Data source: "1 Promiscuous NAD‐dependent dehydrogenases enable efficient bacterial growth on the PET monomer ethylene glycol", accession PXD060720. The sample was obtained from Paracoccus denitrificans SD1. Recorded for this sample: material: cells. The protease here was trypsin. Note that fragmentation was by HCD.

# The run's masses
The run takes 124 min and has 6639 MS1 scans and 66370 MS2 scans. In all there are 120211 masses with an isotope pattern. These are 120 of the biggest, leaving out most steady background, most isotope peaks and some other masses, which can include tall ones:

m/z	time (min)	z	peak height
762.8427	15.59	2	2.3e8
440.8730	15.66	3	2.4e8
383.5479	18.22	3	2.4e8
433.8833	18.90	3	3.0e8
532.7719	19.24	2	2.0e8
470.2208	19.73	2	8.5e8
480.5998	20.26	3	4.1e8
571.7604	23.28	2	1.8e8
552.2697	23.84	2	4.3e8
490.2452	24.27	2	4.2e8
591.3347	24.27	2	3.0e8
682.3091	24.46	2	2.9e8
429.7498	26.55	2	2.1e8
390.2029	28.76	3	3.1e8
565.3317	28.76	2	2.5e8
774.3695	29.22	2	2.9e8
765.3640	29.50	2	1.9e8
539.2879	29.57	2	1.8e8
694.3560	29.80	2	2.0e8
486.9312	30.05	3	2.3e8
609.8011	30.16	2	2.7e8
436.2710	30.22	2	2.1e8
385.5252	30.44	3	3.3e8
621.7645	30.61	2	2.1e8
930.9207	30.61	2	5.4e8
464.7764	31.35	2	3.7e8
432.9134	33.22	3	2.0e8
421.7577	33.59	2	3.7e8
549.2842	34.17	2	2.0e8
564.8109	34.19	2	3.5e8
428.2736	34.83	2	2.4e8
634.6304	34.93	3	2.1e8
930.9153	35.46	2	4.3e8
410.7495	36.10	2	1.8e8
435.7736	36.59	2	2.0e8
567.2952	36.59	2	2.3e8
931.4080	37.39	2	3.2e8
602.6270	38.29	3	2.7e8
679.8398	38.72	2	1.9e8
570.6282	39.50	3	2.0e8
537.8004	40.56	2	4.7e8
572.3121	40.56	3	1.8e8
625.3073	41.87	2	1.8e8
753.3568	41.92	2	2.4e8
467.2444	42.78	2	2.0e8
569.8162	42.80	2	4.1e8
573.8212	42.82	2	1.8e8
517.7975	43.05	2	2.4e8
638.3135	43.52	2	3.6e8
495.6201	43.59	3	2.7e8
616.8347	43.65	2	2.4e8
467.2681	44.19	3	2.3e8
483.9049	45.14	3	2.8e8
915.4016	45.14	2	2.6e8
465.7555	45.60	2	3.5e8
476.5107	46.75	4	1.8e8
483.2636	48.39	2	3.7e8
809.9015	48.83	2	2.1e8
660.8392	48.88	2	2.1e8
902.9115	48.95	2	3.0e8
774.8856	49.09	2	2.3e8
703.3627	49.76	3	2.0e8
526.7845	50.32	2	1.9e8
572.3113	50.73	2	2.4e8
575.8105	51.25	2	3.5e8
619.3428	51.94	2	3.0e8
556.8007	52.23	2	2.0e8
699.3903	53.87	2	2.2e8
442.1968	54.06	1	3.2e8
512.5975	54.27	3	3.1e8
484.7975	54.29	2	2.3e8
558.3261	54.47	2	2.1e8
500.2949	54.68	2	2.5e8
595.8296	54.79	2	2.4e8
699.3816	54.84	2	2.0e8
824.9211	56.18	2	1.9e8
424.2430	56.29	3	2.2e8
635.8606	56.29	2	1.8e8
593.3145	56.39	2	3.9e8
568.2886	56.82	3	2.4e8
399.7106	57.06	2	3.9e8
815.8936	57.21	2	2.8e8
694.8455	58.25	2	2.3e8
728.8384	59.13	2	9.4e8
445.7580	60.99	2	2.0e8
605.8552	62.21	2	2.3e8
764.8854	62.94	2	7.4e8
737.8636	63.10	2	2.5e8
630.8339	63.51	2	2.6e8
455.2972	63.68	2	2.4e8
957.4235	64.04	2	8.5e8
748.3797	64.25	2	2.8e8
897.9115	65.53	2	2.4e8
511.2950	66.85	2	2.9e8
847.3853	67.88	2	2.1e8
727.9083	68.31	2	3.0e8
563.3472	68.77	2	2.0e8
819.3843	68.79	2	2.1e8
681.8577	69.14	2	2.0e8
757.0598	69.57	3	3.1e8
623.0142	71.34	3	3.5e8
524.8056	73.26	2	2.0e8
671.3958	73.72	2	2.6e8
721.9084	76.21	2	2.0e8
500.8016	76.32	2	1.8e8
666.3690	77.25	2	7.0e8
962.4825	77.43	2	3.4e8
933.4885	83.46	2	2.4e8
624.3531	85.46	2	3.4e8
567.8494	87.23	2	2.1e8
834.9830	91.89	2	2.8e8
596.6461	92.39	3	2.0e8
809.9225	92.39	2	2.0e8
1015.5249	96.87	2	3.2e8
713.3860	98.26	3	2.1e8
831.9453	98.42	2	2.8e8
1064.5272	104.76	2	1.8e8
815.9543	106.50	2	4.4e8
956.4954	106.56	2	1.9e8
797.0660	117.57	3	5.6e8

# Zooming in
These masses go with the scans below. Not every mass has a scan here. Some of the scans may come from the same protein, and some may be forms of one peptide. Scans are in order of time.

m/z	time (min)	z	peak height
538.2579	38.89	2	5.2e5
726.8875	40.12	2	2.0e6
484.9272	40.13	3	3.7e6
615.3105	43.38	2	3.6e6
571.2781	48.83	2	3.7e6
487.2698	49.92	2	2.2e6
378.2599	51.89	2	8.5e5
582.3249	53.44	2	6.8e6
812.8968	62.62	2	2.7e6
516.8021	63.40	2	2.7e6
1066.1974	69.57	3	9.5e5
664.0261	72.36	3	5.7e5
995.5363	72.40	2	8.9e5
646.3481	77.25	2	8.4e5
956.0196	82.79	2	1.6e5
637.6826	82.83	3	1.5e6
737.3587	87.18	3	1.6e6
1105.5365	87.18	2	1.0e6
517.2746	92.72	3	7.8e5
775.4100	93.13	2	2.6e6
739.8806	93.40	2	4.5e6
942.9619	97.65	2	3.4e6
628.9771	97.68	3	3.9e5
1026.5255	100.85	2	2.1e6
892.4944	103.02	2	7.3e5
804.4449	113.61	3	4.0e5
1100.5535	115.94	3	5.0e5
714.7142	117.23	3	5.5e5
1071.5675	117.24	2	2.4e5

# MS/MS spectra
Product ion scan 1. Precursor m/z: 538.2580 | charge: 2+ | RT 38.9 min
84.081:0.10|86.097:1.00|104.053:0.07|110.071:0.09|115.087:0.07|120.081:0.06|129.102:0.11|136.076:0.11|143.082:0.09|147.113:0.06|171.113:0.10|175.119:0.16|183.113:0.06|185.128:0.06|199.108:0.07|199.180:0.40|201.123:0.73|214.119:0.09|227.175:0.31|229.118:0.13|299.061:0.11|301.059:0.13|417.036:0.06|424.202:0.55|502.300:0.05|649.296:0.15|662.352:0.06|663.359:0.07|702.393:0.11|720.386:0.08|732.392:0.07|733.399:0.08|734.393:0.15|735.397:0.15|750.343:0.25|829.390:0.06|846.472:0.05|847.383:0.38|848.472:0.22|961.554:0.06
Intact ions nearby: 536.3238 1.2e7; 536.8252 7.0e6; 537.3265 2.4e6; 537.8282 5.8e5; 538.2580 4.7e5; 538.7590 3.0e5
Fragment assignments: 175.119 is y1, 649.296 is y5, 750.343 is y6, 424.202 is y7 2+, 229.118 is b2, 829.390 is y7-H2O, 201.123 is a2, 171.113 is int(PT-CO), 199.108 is int(PT), 86.097 is immonium L/I, 104.053 is immonium M
Sequences that fit:
1. DLPTDEVMR (confidence 90%)

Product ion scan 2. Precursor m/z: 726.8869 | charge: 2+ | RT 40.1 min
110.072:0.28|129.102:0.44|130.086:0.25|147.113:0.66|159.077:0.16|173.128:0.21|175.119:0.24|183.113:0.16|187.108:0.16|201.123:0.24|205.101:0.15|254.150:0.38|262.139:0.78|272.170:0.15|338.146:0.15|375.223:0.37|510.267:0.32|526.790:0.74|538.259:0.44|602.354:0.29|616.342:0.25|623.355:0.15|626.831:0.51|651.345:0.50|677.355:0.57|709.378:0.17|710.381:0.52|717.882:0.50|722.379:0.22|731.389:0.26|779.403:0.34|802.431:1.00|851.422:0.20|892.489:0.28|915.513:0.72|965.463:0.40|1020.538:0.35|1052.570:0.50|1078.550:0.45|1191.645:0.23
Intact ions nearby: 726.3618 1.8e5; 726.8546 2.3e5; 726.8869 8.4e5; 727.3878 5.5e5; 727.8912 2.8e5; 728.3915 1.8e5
Fragment assignments: 147.113 is y1, 262.139 is y2, 375.223 is y3, 602.354 is y6, 731.389 is y7, 802.431 is y8, 915.513 is y9, 1052.570 is y10, 526.790 is y10 2+, 626.831 is y12 2+, 677.355 is y13 2+, 201.123 is b2, 538.259 is b5, 651.345 is b6, 722.379 is b7, 851.422 is b8, 965.463 is b10, 1078.550 is b11, 1191.645 is b12, 129.102 is y1-H2O, 130.086 is y1-NH3, 183.113 is b2-H2O, 254.150 is b3-H2O, 173.128 is a2, 510.267 is a5, 717.882 is prec-H2O 2+, 338.146 is int(AEH), 110.072 is immonium H
Sequences that fit:
1. VTAEHLAEGGILDK (confidence 99%)

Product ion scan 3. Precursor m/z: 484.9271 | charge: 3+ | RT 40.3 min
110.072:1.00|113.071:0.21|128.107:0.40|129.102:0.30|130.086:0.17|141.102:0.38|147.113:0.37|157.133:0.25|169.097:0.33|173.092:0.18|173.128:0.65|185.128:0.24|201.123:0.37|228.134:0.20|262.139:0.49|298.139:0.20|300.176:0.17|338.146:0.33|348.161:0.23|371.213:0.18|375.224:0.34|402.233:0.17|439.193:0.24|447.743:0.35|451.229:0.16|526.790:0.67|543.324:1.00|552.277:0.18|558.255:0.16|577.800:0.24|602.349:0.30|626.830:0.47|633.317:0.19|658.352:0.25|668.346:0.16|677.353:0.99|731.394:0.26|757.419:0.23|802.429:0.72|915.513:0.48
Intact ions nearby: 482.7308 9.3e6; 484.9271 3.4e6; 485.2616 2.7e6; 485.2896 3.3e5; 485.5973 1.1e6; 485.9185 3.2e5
Same neutral mass as scan 2, in a different charge state and at about the same time. Shared peaks include scan 2's y3, y6, y7, y8, y9, y10 2+, y12 2+ and y13 2+.
Fragment assignments: 147.113 is y1, 262.139 is y2, 375.224 is y3, 602.349 is y6, 731.394 is y7, 802.429 is y8, 915.513 is y9, 526.790 is y10 2+, 626.830 is y12 2+, 677.353 is y13 2+, 201.123 is b2, 129.102 is y1-H2O, 130.086 is y1-NH3, 668.346 is y13-H2O 2+, 173.128 is a2, 157.133 is int(LA-CO), 173.092 is int(TA), 185.128 is int(LA), 228.134 is int(GGI), 338.146 is int(AEH), 439.193 is int(TAEH), 451.229 is int(AEHL), 110.072 is immonium H
Sequences that fit:
1. VTAEHLAEGGILDK (confidence 99%)

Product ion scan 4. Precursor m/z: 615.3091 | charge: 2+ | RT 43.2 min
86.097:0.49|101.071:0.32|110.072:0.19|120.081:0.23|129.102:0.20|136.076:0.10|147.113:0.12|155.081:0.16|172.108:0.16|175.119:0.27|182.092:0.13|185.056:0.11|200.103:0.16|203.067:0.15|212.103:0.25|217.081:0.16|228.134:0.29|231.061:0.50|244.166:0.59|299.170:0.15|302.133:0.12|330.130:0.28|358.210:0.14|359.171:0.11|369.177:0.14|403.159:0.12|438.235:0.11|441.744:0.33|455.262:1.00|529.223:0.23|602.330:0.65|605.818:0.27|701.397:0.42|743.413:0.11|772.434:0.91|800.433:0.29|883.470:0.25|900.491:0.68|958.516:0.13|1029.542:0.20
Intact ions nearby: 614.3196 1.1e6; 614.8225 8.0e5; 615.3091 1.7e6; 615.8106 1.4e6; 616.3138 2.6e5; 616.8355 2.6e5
Fragment assignments: 147.113 is y1, 244.166 is y2, 358.210 is y3, 455.262 is y4, 602.330 is y5, 701.397 is y6, 772.434 is y7, 900.491 is y8, 231.061 is b2, 330.130 is b3, 529.223 is b5, 129.102 is y1-H2O, 438.235 is y4-NH3, 883.470 is y8-NH3, 203.067 is a2, 302.133 is a3, 172.108 is int(QA-CO), 200.103 is int(QA), 212.103 is int(PN), 228.134 is int(VQ), 299.170 is int(VQA), 359.171 is int(FPN), 101.071 is immonium Q, 120.081 is immonium F
Sequences that fit:
1. DDVQAVFPNPK (confidence 99%)

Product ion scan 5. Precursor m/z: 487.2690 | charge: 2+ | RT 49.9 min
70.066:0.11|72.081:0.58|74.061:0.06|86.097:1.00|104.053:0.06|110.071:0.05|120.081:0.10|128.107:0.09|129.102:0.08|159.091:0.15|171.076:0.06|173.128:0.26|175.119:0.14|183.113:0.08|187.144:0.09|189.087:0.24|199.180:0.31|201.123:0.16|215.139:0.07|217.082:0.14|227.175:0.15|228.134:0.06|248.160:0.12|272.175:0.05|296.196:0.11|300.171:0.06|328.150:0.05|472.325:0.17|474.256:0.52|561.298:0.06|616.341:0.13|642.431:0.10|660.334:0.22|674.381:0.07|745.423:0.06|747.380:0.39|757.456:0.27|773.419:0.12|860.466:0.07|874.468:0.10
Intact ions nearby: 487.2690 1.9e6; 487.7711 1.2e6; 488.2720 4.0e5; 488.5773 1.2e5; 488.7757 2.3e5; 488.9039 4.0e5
Fragment assignments: 175.119 is y1, 472.325 is y4, 642.431 is y6, 757.456 is y7, 217.082 is b2, 189.087 is a2, 86.097 is immonium L/I
Sequences that fit:
1. SEDGIALLR (confidence 85%)
Another precursor seems to contribute: VTLWPETK, 2+, precursor 487.27. Ions: 201.123 is b2, 248.160 is y2, 474.256 is y4, 660.334 is y5, 773.419 is y6, 874.468 is y7

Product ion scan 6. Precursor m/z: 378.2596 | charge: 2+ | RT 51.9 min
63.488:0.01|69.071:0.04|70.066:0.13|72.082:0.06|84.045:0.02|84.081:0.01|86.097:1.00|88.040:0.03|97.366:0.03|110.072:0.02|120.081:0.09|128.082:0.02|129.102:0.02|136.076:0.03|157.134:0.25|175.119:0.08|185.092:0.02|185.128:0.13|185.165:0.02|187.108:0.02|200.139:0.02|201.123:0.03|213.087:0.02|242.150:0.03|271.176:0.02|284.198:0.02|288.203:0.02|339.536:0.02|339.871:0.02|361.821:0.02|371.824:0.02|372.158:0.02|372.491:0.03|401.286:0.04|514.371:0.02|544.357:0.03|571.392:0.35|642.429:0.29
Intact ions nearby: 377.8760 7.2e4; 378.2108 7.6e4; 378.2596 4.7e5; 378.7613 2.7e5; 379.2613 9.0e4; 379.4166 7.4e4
Fragment assignments: 175.119 is y1, 288.203 is y2, 401.286 is y3, 514.371 is y4, 571.392 is y5, 642.429 is y6, 185.128 is b2, 242.150 is b3, 271.176 is y2-NH3, 157.134 is a2, 284.198 is int(GLI), 86.097 is immonium L/I
Sequences that fit:
1. IAGLILR (confidence 95%)

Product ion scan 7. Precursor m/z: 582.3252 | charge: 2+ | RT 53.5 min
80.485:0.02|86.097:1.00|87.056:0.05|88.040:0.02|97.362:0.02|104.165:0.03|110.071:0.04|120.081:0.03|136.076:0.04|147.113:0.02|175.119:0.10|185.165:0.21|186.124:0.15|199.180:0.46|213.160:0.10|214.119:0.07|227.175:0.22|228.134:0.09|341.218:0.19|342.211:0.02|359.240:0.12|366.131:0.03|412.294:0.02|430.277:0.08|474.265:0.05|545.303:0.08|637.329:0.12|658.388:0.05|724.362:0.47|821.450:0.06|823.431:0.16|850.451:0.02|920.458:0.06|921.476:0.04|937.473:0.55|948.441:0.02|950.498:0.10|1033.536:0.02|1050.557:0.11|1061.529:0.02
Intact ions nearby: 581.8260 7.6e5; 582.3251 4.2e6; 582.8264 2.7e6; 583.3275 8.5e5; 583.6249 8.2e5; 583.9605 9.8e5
Fragment assignments: 175.119 is y1, 359.240 is y3, 474.265 is y4, 637.329 is y5, 724.362 is y6, 823.431 is y7, 937.473 is y8, 1050.557 is y9, 227.175 is b2, 341.218 is b3, 342.211 is y3-NH3, 1033.536 is y9-NH3, 199.180 is a2, 186.124 is int(NV-CO), 214.119 is int(NV), 228.134 is int(LN), 366.131 is int(SYD), 86.097 is immonium L/I, 87.056 is immonium N, 88.040 is immonium D, 136.076 is immonium Y
Sequences that fit:
1. ILNVSYDIAR (confidence 95%)

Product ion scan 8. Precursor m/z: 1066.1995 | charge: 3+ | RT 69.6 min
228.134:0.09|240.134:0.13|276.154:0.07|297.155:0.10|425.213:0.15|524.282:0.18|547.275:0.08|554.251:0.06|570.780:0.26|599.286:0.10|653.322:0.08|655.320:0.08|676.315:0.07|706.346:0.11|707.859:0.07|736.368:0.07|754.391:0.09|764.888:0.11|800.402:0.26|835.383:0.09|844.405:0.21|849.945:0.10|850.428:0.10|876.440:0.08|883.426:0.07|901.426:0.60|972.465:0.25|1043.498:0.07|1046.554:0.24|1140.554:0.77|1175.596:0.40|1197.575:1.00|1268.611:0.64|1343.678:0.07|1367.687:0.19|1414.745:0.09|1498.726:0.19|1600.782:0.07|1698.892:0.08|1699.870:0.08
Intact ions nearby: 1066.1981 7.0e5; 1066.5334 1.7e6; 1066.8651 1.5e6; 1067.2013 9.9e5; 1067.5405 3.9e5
Fragment assignments: 276.154 is y2, 547.275 is y5, 676.315 is y6, 844.405 is y8, 901.426 is y9, 972.465 is y10, 1043.498 is y11, 1140.554 is y12, 570.780 is y12 2+, 1197.575 is y13, 599.286 is y13 2+, 1268.611 is y14, 1367.687 is y15, 1498.726 is y16, 228.134 is b2, 876.440 is b7, 1046.554 is b9, 1175.596 is b10, 1343.678 is b12, 1414.745 is b13, 707.859 is b13 2+, 736.368 is b14 2+, 764.888 is b15 2+, 800.402 is b16 2+, 1698.892 is b17, 849.945 is b17 2+, 883.426 is y9-H2O, 240.134 is int(PAA), 297.155 is int(PAAG), 425.213 is int(PAAGGA)
Sequences that fit:
1. NILKDEYGIEPAAGGAVMVAGPAAGPAEAAEEK (confidence 99%)

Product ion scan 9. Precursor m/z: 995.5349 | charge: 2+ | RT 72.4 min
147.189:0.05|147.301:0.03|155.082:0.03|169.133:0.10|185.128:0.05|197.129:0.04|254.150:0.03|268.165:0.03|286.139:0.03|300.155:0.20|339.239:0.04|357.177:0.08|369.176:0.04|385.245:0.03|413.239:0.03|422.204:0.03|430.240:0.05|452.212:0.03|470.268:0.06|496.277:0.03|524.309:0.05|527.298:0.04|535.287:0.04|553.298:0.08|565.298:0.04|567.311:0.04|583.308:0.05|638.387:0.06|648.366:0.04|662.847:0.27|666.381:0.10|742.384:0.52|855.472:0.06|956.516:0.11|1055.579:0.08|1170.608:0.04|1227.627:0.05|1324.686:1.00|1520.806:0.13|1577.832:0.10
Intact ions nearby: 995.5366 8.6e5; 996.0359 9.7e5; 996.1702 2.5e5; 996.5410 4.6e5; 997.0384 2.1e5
Fragment assignments: 430.240 is y4, 742.384 is y7, 855.472 is y8, 956.516 is y9, 1055.579 is y10, 1170.608 is y11, 1227.627 is y12, 1324.686 is y13, 662.847 is y13 2+, 1520.806 is y15, 1577.832 is y16, 185.128 is b2, 300.155 is b3, 413.239 is b4, 567.311 is b6, 666.381 is b7, 648.366 is b7-H2O, 385.245 is a4, 638.387 is a7, 155.082 is int(GP), 169.133 is int(PV-CO), 197.129 is int(PV), 254.150 is int(GPV), 268.165 is int(LGP), 286.139 is int(DLG), 369.176 is int(VPGD), 565.298 is int(PVPGDV), 583.308 is int(PGDVTI)
Sequences that fit:
1. ALDLGPVPGDVTIPSQGPTR (confidence 99%)

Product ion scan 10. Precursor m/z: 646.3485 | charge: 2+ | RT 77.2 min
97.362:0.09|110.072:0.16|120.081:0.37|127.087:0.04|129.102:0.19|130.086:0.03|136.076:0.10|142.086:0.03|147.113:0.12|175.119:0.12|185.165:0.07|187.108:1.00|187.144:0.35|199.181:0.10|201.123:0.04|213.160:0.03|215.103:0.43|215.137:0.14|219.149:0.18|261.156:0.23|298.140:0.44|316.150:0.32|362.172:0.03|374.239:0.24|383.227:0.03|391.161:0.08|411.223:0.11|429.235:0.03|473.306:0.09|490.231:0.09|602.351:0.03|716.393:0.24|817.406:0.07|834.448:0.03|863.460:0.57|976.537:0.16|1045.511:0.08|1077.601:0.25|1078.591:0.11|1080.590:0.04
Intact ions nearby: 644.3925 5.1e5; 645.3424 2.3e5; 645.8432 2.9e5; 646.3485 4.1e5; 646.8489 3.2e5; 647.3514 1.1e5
Fragment assignments: 147.113 is y1, 261.156 is y2, 374.239 is y3, 473.306 is y4, 602.351 is y5, 716.393 is y6, 863.460 is y7, 976.537 is y8, 1077.601 is y9, 215.103 is b2, 316.150 is b3, 429.235 is b4, 129.102 is y1-H2O, 130.086 is y1-NH3, 298.140 is b3-H2O, 411.223 is b4-H2O, 187.108 is a2, 185.165 is int(VL-CO), 187.144 is int(TL-CO), 201.123 is int(VT), 213.160 is int(VL), 215.137 is int(TL), 391.161 is int(FNE), 490.231 is int(FNEV), 120.081 is immonium F
Sequences that fit:
1. DVTLFNEVLNK (confidence 99%)

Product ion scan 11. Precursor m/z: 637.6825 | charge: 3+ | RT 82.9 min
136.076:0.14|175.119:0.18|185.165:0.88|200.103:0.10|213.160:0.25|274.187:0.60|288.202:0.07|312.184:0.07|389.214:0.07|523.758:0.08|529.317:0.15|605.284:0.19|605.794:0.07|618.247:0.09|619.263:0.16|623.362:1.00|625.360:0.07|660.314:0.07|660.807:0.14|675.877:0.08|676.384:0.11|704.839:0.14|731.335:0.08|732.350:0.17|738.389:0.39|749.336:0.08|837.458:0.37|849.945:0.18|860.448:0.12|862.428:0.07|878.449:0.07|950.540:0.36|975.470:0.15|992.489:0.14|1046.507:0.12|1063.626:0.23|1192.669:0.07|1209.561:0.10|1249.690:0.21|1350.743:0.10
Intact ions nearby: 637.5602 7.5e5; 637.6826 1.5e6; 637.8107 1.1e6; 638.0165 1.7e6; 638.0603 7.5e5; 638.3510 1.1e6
Fragment assignments: 175.119 is y1, 288.202 is y2, 623.362 is y5, 312.184 is y5 2+, 738.389 is y6, 837.458 is y7, 950.540 is y8, 1063.626 is y9, 1192.669 is y10, 1249.690 is y11, 1350.743 is y12, 675.877 is y12 2+, 849.945 is y16 2+, 213.160 is b2, 185.165 is a2
Sequences that fit:
1. VLGGSFTGELLVDPTHLR (confidence 99%)
Another precursor seems to contribute: KLVGMFSDNFAQYADKIDDDVR, 4+, precursor 637.56. Ions: 274.187 is y2, 389.214 is y3, 529.317 is b5, 676.384 is b6, 732.350 is y6, 860.448 is y7, 878.449 is b8, 975.470 is y8, 992.489 is b9, 1046.507 is y9

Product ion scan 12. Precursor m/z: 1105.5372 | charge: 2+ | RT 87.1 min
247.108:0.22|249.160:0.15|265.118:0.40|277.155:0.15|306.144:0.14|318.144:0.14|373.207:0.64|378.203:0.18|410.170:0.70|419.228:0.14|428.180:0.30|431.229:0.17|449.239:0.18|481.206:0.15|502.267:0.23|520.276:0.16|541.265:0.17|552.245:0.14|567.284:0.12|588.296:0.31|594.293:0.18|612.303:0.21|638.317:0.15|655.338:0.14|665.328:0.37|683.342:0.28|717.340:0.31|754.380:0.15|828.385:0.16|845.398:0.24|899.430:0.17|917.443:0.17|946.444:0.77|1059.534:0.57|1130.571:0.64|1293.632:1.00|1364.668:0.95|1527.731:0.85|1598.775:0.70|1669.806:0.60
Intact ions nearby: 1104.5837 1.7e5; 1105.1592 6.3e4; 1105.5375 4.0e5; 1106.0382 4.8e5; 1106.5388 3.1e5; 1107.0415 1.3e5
Fragment assignments: 373.207 is y3, 588.296 is y6, 717.340 is y7, 845.398 is y8, 946.444 is y9, 1059.534 is y10, 1130.571 is y11, 1293.632 is y12, 1364.668 is y13, 1527.731 is y14, 1598.775 is y15, 1669.806 is y16, 265.118 is b2, 428.180 is b3, 541.265 is b4, 612.303 is b5, 683.342 is b6, 917.443 is b8, 638.317 is y12-H2O 2+, 247.108 is b2-H2O, 410.170 is b3-H2O, 594.293 is b5-H2O, 665.328 is b6-H2O, 828.385 is b7-H2O, 899.430 is b8-H2O, 249.160 is int(YL-CO), 277.155 is int(YL), 306.144 is int(AAY), 378.203 is int(TYL), 419.228 is int(YLAA), 449.239 is int(TYLA)
Sequences that fit:
1. YTYLAAYAYALTQEGGTPEK (confidence 99%)

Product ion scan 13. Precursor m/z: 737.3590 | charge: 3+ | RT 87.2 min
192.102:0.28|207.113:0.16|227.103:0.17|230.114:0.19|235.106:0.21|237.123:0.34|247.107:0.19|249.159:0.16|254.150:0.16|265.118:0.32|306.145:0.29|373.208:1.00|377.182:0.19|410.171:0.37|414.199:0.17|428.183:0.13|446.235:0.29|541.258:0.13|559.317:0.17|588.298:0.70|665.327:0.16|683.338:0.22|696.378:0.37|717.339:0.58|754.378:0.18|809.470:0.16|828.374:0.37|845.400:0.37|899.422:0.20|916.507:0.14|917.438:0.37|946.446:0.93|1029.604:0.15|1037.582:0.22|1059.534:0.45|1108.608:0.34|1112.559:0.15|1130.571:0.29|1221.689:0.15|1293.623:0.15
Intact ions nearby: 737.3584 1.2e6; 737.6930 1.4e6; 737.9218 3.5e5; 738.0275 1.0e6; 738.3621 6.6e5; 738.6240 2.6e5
The same neutral mass as scan 12, at another charge and at about the same time. The peaks in common include that scan's y3, y6, y7, y8, y9, y10, y11 and y12.
Fragment assignments: 373.208 is y3, 588.298 is y6, 717.339 is y7, 845.400 is y8, 946.446 is y9, 1059.534 is y10, 1130.571 is y11, 1293.623 is y12, 265.118 is b2, 428.183 is b3, 541.258 is b4, 683.338 is b6, 917.438 is b8, 828.374 is y8-NH3, 414.199 is y8-H2O 2+, 1112.559 is y11-H2O, 247.107 is b2-H2O, 410.171 is b3-H2O, 665.327 is b6-H2O, 899.422 is b8-H2O, 237.123 is a2, 207.113 is int(AY-CO), 227.103 is int(PE), 230.114 is int(TQ), 235.106 is int(AY), 306.145 is int(AAY), 377.182 is int(AAYA)
Sequences that fit:
1. YTYLAAYAYALTQEGGTPEK (confidence 99%)
Another precursor seems to contribute: GPVLADLLHLPSSR, 2+, precursor 737.92. Ions: 254.150 is b3, 446.235 is y4, 559.317 is y5, 696.378 is y6, 1029.604 is b10, 1108.608 is y10, 1221.689 is y11

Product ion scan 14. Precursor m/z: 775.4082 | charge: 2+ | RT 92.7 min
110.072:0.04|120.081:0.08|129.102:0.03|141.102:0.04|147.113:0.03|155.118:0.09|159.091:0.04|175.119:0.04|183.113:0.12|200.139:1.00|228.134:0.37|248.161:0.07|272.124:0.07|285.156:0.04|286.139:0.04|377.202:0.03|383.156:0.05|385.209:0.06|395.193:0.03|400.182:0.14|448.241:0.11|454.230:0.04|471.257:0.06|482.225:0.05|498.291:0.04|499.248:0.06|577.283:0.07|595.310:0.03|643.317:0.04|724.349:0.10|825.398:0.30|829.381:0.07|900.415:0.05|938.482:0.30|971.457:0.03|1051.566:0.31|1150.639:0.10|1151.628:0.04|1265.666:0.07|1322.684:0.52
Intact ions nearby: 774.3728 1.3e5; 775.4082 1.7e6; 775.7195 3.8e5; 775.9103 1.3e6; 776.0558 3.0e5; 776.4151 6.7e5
Fragment assignments: 147.113 is y1, 248.161 is y2, 377.202 is y3, 448.241 is y4, 577.283 is y5, 724.349 is y6, 825.398 is y7, 938.482 is y8, 1051.566 is y9, 1150.639 is y10, 1265.666 is y11, 1322.684 is y12, 228.134 is b2, 285.156 is b3, 400.182 is b4, 499.248 is b5, 129.102 is y1-H2O, 383.156 is b4-NH3, 482.225 is b5-NH3, 595.310 is b6-NH3, 200.139 is a2, 471.257 is a5, 272.124 is int(GDV), 286.139 is int(IGD), 385.209 is int(IGDV), 120.081 is immonium F
Sequences that fit:
1. NIGDVLITFEAETK (confidence 99%)

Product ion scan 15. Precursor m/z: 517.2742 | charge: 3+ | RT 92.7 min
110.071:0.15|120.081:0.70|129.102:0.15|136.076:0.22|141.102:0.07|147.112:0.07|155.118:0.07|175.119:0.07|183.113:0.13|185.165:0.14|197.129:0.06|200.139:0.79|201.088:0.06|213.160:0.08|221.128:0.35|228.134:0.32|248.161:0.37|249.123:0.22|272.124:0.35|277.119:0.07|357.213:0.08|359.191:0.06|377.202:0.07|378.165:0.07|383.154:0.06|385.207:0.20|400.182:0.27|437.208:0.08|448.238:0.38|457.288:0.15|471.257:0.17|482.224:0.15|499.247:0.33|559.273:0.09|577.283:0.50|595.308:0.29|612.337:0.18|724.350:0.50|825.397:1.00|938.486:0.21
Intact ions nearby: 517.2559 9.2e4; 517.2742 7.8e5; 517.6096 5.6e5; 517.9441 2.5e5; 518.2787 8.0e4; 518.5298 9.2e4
The same neutral mass as scan 14, in a different charge state and at about the same time. Recurring here: that scan's y1, y2, y3, y4, y5, y6, y7 and y8.
Fragment assignments: 147.112 is y1, 248.161 is y2, 377.202 is y3, 448.238 is y4, 577.283 is y5, 724.350 is y6, 825.397 is y7, 938.486 is y8, 228.134 is b2, 400.182 is b4, 499.247 is b5, 612.337 is b6, 129.102 is y1-H2O, 359.191 is y3-H2O, 559.273 is y5-H2O, 383.154 is b4-NH3, 482.224 is b5-NH3, 595.308 is b6-NH3, 200.139 is a2, 471.257 is a5, 185.165 is int(VL-CO), 201.088 is int(EA), 213.160 is int(VL), 221.128 is int(TF-CO), 249.123 is int(TF), 272.124 is int(GDV), 277.119 is int(FE), 378.165 is int(TFE), 385.207 is int(IGDV), 120.081 is immonium F
Sequences that fit:
1. NIGDVLITFEAETK (confidence 99%)

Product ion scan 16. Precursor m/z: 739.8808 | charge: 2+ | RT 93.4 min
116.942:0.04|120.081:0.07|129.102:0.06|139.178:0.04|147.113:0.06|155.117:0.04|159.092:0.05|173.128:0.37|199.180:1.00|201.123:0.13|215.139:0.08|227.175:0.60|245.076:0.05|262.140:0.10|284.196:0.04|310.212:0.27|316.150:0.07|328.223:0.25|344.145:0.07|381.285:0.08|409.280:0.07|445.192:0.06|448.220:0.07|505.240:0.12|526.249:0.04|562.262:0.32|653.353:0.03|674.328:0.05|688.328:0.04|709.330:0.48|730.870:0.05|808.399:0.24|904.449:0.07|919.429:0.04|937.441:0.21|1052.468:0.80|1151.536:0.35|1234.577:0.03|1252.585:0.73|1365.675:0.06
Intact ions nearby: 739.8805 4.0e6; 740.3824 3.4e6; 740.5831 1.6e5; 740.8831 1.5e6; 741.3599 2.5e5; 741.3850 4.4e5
Fragment assignments: 147.113 is y1, 262.140 is y2, 448.220 is y3, 505.240 is y4, 562.262 is y5, 709.330 is y6, 808.399 is y7, 937.441 is y8, 1052.468 is y9, 1151.536 is y10, 1252.585 is y11, 1365.675 is y12, 227.175 is b2, 328.223 is b3, 129.102 is y1-H2O, 919.429 is y8-H2O, 1234.577 is y11-H2O, 674.328 is y12-H2O 2+, 310.212 is b3-H2O, 409.280 is b4-H2O, 653.353 is b6-H2O, 199.180 is a2, 730.870 is prec-H2O 2+, 173.128 is int(TV-CO), 201.123 is int(TV), 215.139 is int(LT), 245.076 is int(DE), 316.150 is int(TVD), 344.145 is int(VDE), 445.192 is int(TVDE), 120.081 is immonium F, 159.092 is immonium W
Sequences that fit:
1. LLTVDEVFGGWDK (confidence 99%)

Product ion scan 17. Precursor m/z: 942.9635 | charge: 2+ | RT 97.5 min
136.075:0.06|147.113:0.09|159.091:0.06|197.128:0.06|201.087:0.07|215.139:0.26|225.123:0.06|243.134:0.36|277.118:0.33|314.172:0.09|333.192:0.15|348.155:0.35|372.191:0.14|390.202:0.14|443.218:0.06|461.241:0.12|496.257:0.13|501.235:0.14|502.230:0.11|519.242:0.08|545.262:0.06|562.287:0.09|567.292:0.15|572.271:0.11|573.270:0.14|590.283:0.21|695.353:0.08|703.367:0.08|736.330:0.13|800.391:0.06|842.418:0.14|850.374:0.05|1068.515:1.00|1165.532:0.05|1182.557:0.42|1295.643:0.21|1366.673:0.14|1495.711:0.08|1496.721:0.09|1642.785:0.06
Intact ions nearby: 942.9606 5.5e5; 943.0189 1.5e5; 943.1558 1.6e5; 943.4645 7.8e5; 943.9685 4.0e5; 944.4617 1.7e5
Fragment assignments: 147.113 is y1, 333.192 is y2, 496.257 is y3, 567.292 is y4, 695.353 is y5, 842.418 is y6, 1068.515 is y8, 1182.557 is y9, 1295.643 is y10, 1366.673 is y11, 1495.711 is y12, 1642.785 is y13, 243.134 is b2, 390.202 is b3, 519.242 is b4, 590.283 is b5, 703.367 is b6, 1165.532 is y9-NH3, 225.123 is b2-H2O, 372.191 is b3-H2O, 501.235 is b4-H2O, 572.271 is b5-H2O, 800.391 is b7-NH3, 215.139 is a2, 562.287 is a5, 201.087 is int(EA), 277.118 is int(FE), 314.172 is int(EAL), 348.155 is int(FEA), 461.241 is int(LFEA), 502.230 is int(PEFQ), 573.270 is int(PEFQA), 736.330 is int(PEFQAY), 136.075 is immonium Y, 159.091 is immonium W, 1496.721 is y12 13C
Sequences that fit:
1. ELFEALNPEFQAYWK (confidence 99%)

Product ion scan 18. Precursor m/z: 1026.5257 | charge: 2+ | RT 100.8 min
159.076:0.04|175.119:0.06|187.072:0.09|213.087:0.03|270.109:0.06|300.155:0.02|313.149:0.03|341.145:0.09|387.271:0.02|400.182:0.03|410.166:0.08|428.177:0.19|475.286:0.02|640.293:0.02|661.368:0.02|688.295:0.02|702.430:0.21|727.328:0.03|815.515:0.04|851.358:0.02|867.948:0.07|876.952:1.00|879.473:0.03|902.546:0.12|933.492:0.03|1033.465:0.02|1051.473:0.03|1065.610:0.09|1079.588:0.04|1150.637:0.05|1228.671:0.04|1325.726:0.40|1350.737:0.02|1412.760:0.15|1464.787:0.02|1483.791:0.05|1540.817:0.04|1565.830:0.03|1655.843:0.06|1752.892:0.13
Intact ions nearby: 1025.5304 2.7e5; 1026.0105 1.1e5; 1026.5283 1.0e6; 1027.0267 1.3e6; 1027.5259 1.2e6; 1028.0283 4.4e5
Fragment assignments: 175.119 is y1, 387.271 is y3, 702.430 is y6, 815.515 is y7, 902.546 is y8, 1065.610 is y9, 1228.671 is y10, 1325.726 is y11, 1412.760 is y12, 1483.791 is y13, 1540.817 is y14, 1655.843 is y15, 1752.892 is y16, 876.952 is y16 2+, 933.492 is y17 2+, 187.072 is b2, 300.155 is b3, 640.293 is b7, 727.328 is b8, 867.948 is y16-H2O 2+, 159.076 is a2, 213.087 is int(PN[+0.9840]), 270.109 is int(PN[+0.9840]G), 313.149 is int(GASP), 341.145 is int(PN[+0.9840]GA), 428.177 is int(PN[+0.9840]GAS)
Sequences that fit:
1. DALPN[+0.9840]GASPYYSLPAFLVR (confidence 99%)

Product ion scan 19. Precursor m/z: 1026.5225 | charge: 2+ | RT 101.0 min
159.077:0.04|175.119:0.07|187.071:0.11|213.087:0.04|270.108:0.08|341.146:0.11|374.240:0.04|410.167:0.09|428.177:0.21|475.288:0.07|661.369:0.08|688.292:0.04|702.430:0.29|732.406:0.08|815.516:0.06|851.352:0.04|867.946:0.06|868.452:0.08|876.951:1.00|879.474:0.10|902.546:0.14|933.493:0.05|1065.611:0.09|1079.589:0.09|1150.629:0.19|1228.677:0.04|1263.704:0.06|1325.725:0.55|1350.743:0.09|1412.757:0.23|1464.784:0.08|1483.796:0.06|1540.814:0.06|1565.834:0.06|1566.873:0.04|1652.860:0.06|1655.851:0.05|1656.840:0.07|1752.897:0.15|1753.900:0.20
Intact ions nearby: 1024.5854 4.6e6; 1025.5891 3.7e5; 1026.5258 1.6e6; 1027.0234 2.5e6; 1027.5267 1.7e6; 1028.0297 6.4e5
Same precursor as scan 18 and at about the same time. Shared peaks include scan 18's y11, y12, y13, y14, y15, y16, y16 2+ and y17 2+.
Fragment assignments: 175.119 is y1, 702.430 is y6, 815.516 is y7, 902.546 is y8, 1065.611 is y9, 1228.677 is y10, 1325.725 is y11, 1412.757 is y12, 1483.796 is y13, 1540.814 is y14, 1655.851 is y15, 1752.897 is y16, 876.951 is y16 2+, 933.493 is y17 2+, 187.071 is b2, 867.946 is y16-H2O 2+, 159.077 is a2, 213.087 is int(PN[+0.9840]), 270.108 is int(PN[+0.9840]G), 341.146 is int(PN[+0.9840]GA), 428.177 is int(PN[+0.9840]GAS), 868.452 is y16-H2O 2+ 13C, 1656.840 is y15 13C, 1753.900 is y16 13C
Sequences that fit:
1. DALPN[+0.9840]GASPYYSLPAFLVR (confidence 99%)

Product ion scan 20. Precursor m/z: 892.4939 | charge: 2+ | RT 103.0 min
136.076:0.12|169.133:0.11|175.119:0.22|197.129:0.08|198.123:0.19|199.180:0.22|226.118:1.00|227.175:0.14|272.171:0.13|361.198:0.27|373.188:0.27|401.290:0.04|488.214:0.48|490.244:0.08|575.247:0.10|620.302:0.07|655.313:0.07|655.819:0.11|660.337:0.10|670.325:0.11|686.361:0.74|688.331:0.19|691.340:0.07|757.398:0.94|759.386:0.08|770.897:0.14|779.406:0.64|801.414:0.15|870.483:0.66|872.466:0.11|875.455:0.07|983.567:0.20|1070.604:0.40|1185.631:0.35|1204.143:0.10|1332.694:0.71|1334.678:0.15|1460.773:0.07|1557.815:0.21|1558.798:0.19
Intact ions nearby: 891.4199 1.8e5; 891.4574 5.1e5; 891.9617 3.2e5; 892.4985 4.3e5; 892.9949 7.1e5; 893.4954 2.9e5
Fragment assignments: 175.119 is y1, 361.198 is y2, 490.244 is y3, 686.361 is y5, 757.398 is y6, 870.483 is y7, 983.567 is y8, 1070.604 is y9, 1185.631 is y10, 1332.694 is y11, 1557.815 is y13, 779.406 is y13 2+, 227.175 is b2, 801.414 is b7, 770.897 is y13-NH3 2+, 199.180 is a2, 169.133 is int(PV-CO), 197.129 is int(PV), 198.123 is int(PQ-CO), 226.118 is int(PQ), 373.188 is int(PQF), 488.214 is int(PQFD), 575.247 is int(PQFDS), 688.331 is int(PQFDSL)
Sequences that fit:
1. ILPQFDSLIAPVEWR (confidence 99%)

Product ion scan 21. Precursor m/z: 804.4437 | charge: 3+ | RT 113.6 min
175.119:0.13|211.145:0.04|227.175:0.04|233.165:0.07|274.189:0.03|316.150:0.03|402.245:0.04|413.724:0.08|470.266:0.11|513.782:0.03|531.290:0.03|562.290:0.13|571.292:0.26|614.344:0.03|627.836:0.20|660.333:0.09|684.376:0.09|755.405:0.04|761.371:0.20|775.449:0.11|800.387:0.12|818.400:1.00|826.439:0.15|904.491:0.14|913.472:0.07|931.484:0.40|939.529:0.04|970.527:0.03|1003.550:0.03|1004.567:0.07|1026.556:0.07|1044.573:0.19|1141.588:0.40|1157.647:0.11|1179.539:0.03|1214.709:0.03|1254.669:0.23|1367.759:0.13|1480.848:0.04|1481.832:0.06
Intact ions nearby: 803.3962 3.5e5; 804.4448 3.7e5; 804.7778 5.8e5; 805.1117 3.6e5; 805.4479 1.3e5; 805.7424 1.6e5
Fragment assignments: 175.119 is y1, 274.189 is y2, 402.245 is y3, 531.290 is y4, 660.333 is y5, 761.371 is y6, 818.400 is y7, 931.484 is y8, 1044.573 is y9, 1157.647 is y10, 684.376 is b6, 755.405 is b7, 826.439 is b8, 413.724 is b8 2+, 939.529 is b9, 470.266 is b9 2+, 1026.556 is b10, 513.782 is b10 2+, 1141.588 is b11, 571.292 is b11 2+, 1254.669 is b12, 627.836 is b12 2+, 1367.759 is b13, 1480.848 is b14, 800.387 is y7-H2O, 913.472 is y8-H2O, 562.290 is b11-H2O 2+, 227.175 is int(II), 316.150 is int(LSD)
Sequences that fit:
1. IRDAVEAALSDIILLGTEEQVR (confidence 99%)

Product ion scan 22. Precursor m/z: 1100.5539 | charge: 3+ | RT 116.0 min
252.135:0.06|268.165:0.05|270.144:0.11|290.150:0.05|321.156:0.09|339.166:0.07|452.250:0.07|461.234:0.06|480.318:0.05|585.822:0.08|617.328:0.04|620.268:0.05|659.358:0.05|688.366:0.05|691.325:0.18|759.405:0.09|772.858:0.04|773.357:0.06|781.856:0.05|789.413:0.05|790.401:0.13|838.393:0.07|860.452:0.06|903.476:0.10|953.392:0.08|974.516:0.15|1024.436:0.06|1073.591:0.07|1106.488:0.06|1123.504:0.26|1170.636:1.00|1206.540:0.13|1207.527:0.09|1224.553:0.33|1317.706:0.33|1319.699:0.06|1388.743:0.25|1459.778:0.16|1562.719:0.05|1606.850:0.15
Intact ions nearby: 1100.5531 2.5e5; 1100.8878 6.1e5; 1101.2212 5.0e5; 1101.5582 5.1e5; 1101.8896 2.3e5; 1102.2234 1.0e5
Fragment assignments: 461.234 is y4, 691.325 is y6, 790.401 is y7, 903.476 is y8, 974.516 is y9, 1073.591 is y10, 1170.636 is y11, 585.822 is y11 2+, 1317.706 is y12, 659.358 is y12 2+, 1388.743 is y13, 1459.778 is y14, 1606.850 is y15, 620.268 is b5, 953.392 is b8, 1024.436 is b9, 1123.504 is b10, 1224.553 is b11, 1106.488 is b10-NH3, 1206.540 is b11-H2O, 1207.527 is b11-NH3, 1562.719 is b15-H2O, 252.135 is int(TPA-H2O), 268.165 is int(PVA), 270.144 is int(TPA), 290.150 is int(FAA), 480.318 is int(PVALV), 617.328 is int(PATSLF)
Sequences that fit:
1. QYEAQGFEAVTPATSLFAAFPVALVTENAEK (confidence 99%)

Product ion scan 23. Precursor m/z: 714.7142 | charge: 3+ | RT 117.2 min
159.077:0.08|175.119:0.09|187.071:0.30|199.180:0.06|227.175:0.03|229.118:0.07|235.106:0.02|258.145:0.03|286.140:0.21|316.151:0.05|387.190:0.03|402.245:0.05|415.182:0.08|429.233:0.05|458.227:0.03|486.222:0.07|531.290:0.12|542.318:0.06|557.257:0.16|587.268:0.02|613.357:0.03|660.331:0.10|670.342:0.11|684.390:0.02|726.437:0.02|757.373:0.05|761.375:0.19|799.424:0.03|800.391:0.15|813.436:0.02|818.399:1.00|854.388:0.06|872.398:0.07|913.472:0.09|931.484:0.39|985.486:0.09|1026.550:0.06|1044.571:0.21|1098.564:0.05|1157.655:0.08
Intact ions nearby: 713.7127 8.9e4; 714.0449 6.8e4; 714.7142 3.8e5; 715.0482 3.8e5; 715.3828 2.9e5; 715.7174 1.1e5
Relative to scan 21, the neutral mass is about 269.19 Da lighter. Recurring here: scan 21's y3, y4, y5, y6, y7, y8, y9 and y10. Moved by the same mass: that scan's b6 to 415.182 (b4 here), b7 to 486.222 (b5 here), b8 to 557.257 (b6 here), b9 to 670.342 (b7 here), b10 to 757.373 (b8 here).
Fragment assignments: 175.119 is y1, 402.245 is y3, 531.290 is y4, 660.331 is y5, 761.375 is y6, 818.399 is y7, 931.484 is y8, 1044.571 is y9, 1157.655 is y10, 187.071 is b2, 286.140 is b3, 415.182 is b4, 486.222 is b5, 557.257 is b6, 670.342 is b7, 757.373 is b8, 872.398 is b9, 985.486 is b10, 1098.564 is b11, 800.391 is y7-H2O, 913.472 is y8-H2O, 1026.550 is y9-H2O, 854.388 is b9-H2O, 159.077 is a2, 258.145 is a3, 387.190 is a4, 458.227 is a5, 199.180 is int(II-CO), 227.175 is int(II), 229.118 is int(VE), 316.151 is int(LSD), 429.233 is int(LSDI)
Sequences that fit:
1. DAVEAALSDIILLGTEEQVR (confidence 99%)

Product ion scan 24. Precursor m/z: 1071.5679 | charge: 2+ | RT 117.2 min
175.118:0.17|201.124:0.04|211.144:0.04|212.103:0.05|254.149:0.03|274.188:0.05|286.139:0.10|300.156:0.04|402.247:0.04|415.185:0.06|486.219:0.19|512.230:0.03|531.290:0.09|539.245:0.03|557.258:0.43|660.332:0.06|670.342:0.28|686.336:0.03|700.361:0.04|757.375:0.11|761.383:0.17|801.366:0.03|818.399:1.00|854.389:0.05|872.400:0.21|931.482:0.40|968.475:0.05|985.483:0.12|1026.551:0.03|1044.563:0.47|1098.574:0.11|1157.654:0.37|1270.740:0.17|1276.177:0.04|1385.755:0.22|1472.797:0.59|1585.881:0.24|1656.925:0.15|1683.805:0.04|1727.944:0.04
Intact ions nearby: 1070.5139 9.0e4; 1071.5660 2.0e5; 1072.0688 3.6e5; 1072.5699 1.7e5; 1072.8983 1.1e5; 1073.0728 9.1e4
Same neutral mass as scan 23, at another charge and at about the same time. The peaks in common include scan 23's y3, y4, y5, y6, y7, y8, y9 and y10.
Fragment assignments: 175.118 is y1, 274.188 is y2, 402.247 is y3, 531.290 is y4, 660.332 is y5, 761.383 is y6, 818.399 is y7, 931.482 is y8, 1044.563 is y9, 1157.654 is y10, 1270.740 is y11, 1385.755 is y12, 1472.797 is y13, 1585.881 is y14, 1656.925 is y15, 1727.944 is y16, 286.139 is b3, 415.185 is b4, 486.219 is b5, 557.258 is b6, 670.342 is b7, 757.375 is b8, 872.400 is b9, 985.483 is b10, 1098.574 is b11, 801.366 is y7-NH3, 1026.551 is y9-H2O, 539.245 is b6-H2O, 854.389 is b9-H2O, 201.124 is int(LS), 300.156 is int(AVE)
Sequences that fit:
1. DAVEAALSDIILLGTEEQVR (confidence 99%)

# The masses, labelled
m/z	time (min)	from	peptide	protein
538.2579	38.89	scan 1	DLPTDEVMR	Phospholipid/glycerol acyltransferase (A1B9C6)
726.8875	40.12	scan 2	VTAEHLAEGGILDK	Sulfate ABC transporter, periplasmic sulfate-binding protein (A1B301)
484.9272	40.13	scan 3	VTAEHLAEGGILDK	Sulfate ABC transporter, periplasmic sulfate-binding protein (A1B301)
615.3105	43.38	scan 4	DDVQAVFPNPK	Sulfate ABC transporter, periplasmic sulfate-binding protein (A1B301)
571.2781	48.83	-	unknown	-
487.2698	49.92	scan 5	SEDGIALLR	Phospholipid/glycerol acyltransferase (A1B9C6)
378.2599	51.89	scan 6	IAGLILR	Phospholipid/glycerol acyltransferase (A1B9C6)
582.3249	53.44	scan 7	ILNVSYDIAR	Sulfate ABC transporter, periplasmic sulfate-binding protein (A1B301)
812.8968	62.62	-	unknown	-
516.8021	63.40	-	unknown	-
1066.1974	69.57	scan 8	NILKDEYGIEPAAGGAVMVAGPAAGPAEAAEEK	rplL
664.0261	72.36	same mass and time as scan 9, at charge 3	ALDLGPVPGDVTIPSQGPTR	Uncharacterized protein (A1B2S6)
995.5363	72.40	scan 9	ALDLGPVPGDVTIPSQGPTR	Uncharacterized protein (A1B2S6)
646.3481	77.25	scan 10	DVTLFNEVLNK	Phospholipid/glycerol acyltransferase (A1B9C6)
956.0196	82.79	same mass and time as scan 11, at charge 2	VLGGSFTGELLVDPTHLR	Uncharacterized protein (A1B2S6)
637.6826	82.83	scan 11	VLGGSFTGELLVDPTHLR	Uncharacterized protein (A1B2S6)
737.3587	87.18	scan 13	YTYLAAYAYALTQEGGTPEK	Sulfate ABC transporter, periplasmic sulfate-binding protein (A1B301)
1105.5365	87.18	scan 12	YTYLAAYAYALTQEGGTPEK	Sulfate ABC transporter, periplasmic sulfate-binding protein (A1B301)
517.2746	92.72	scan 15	NIGDVLITFEAETK	Sulfate ABC transporter, periplasmic sulfate-binding protein (A1B301)
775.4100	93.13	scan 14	NIGDVLITFEAETK	Sulfate ABC transporter, periplasmic sulfate-binding protein (A1B301)
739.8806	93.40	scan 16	LLTVDEVFGGWDK	Sulfate ABC transporter, periplasmic sulfate-binding protein (A1B301)
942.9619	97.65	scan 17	ELFEALNPEFQAYWK	Sulfate ABC transporter, periplasmic sulfate-binding protein (A1B301)
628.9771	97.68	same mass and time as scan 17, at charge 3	ELFEALNPEFQAYWK	Sulfate ABC transporter, periplasmic sulfate-binding protein (A1B301)
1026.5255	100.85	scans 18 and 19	DALPN[+0.9840]GASPYYSLPAFLVR	Sulfate ABC transporter, periplasmic sulfate-binding protein (A1B301)
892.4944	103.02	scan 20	ILPQFDSLIAPVEWR	Phospholipid/glycerol acyltransferase (A1B9C6)
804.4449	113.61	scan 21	IRDAVEAALSDIILLGTEEQVR	Uncharacterized protein (A1B2S6)
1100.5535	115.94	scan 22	QYEAQGFEAVTPATSLFAAFPVALVTENAEK	Sulfate ABC transporter, periplasmic sulfate-binding protein (A1B301)
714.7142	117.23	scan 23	DAVEAALSDIILLGTEEQVR	Uncharacterized protein (A1B2S6)
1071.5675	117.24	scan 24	DAVEAALSDIILLGTEEQVR	Uncharacterized protein (A1B2S6)

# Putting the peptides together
- Scans 1, 5, 6, 10 and 20: 5 peptides of Phospholipid/glycerol acyltransferase (Pden_4054, A1B9C6). These scans cover residues 66-74, 76-82, 136-150, 237-247 and 269-277 of its 313 residues.
- Scans 2, 3, 4, 7, 12, 13, 14, 15, 16, 17, 18, 19 and 22: 9 peptides of Sulfate ABC transporter, periplasmic sulfate-binding protein (Pden_1798, A1B301). These scans cover residues 26-50, 105-123, 139-149, 156-175, 205-218, 223-253 and 301-327 of its 332 residues.
- Scans 9, 11, 21, 23 and 24: 4 peptides of Uncharacterized protein (Pden_1723, A1B2S6). These scans cover residues 65-82, 105-126 and 157-176 of its 227 residues.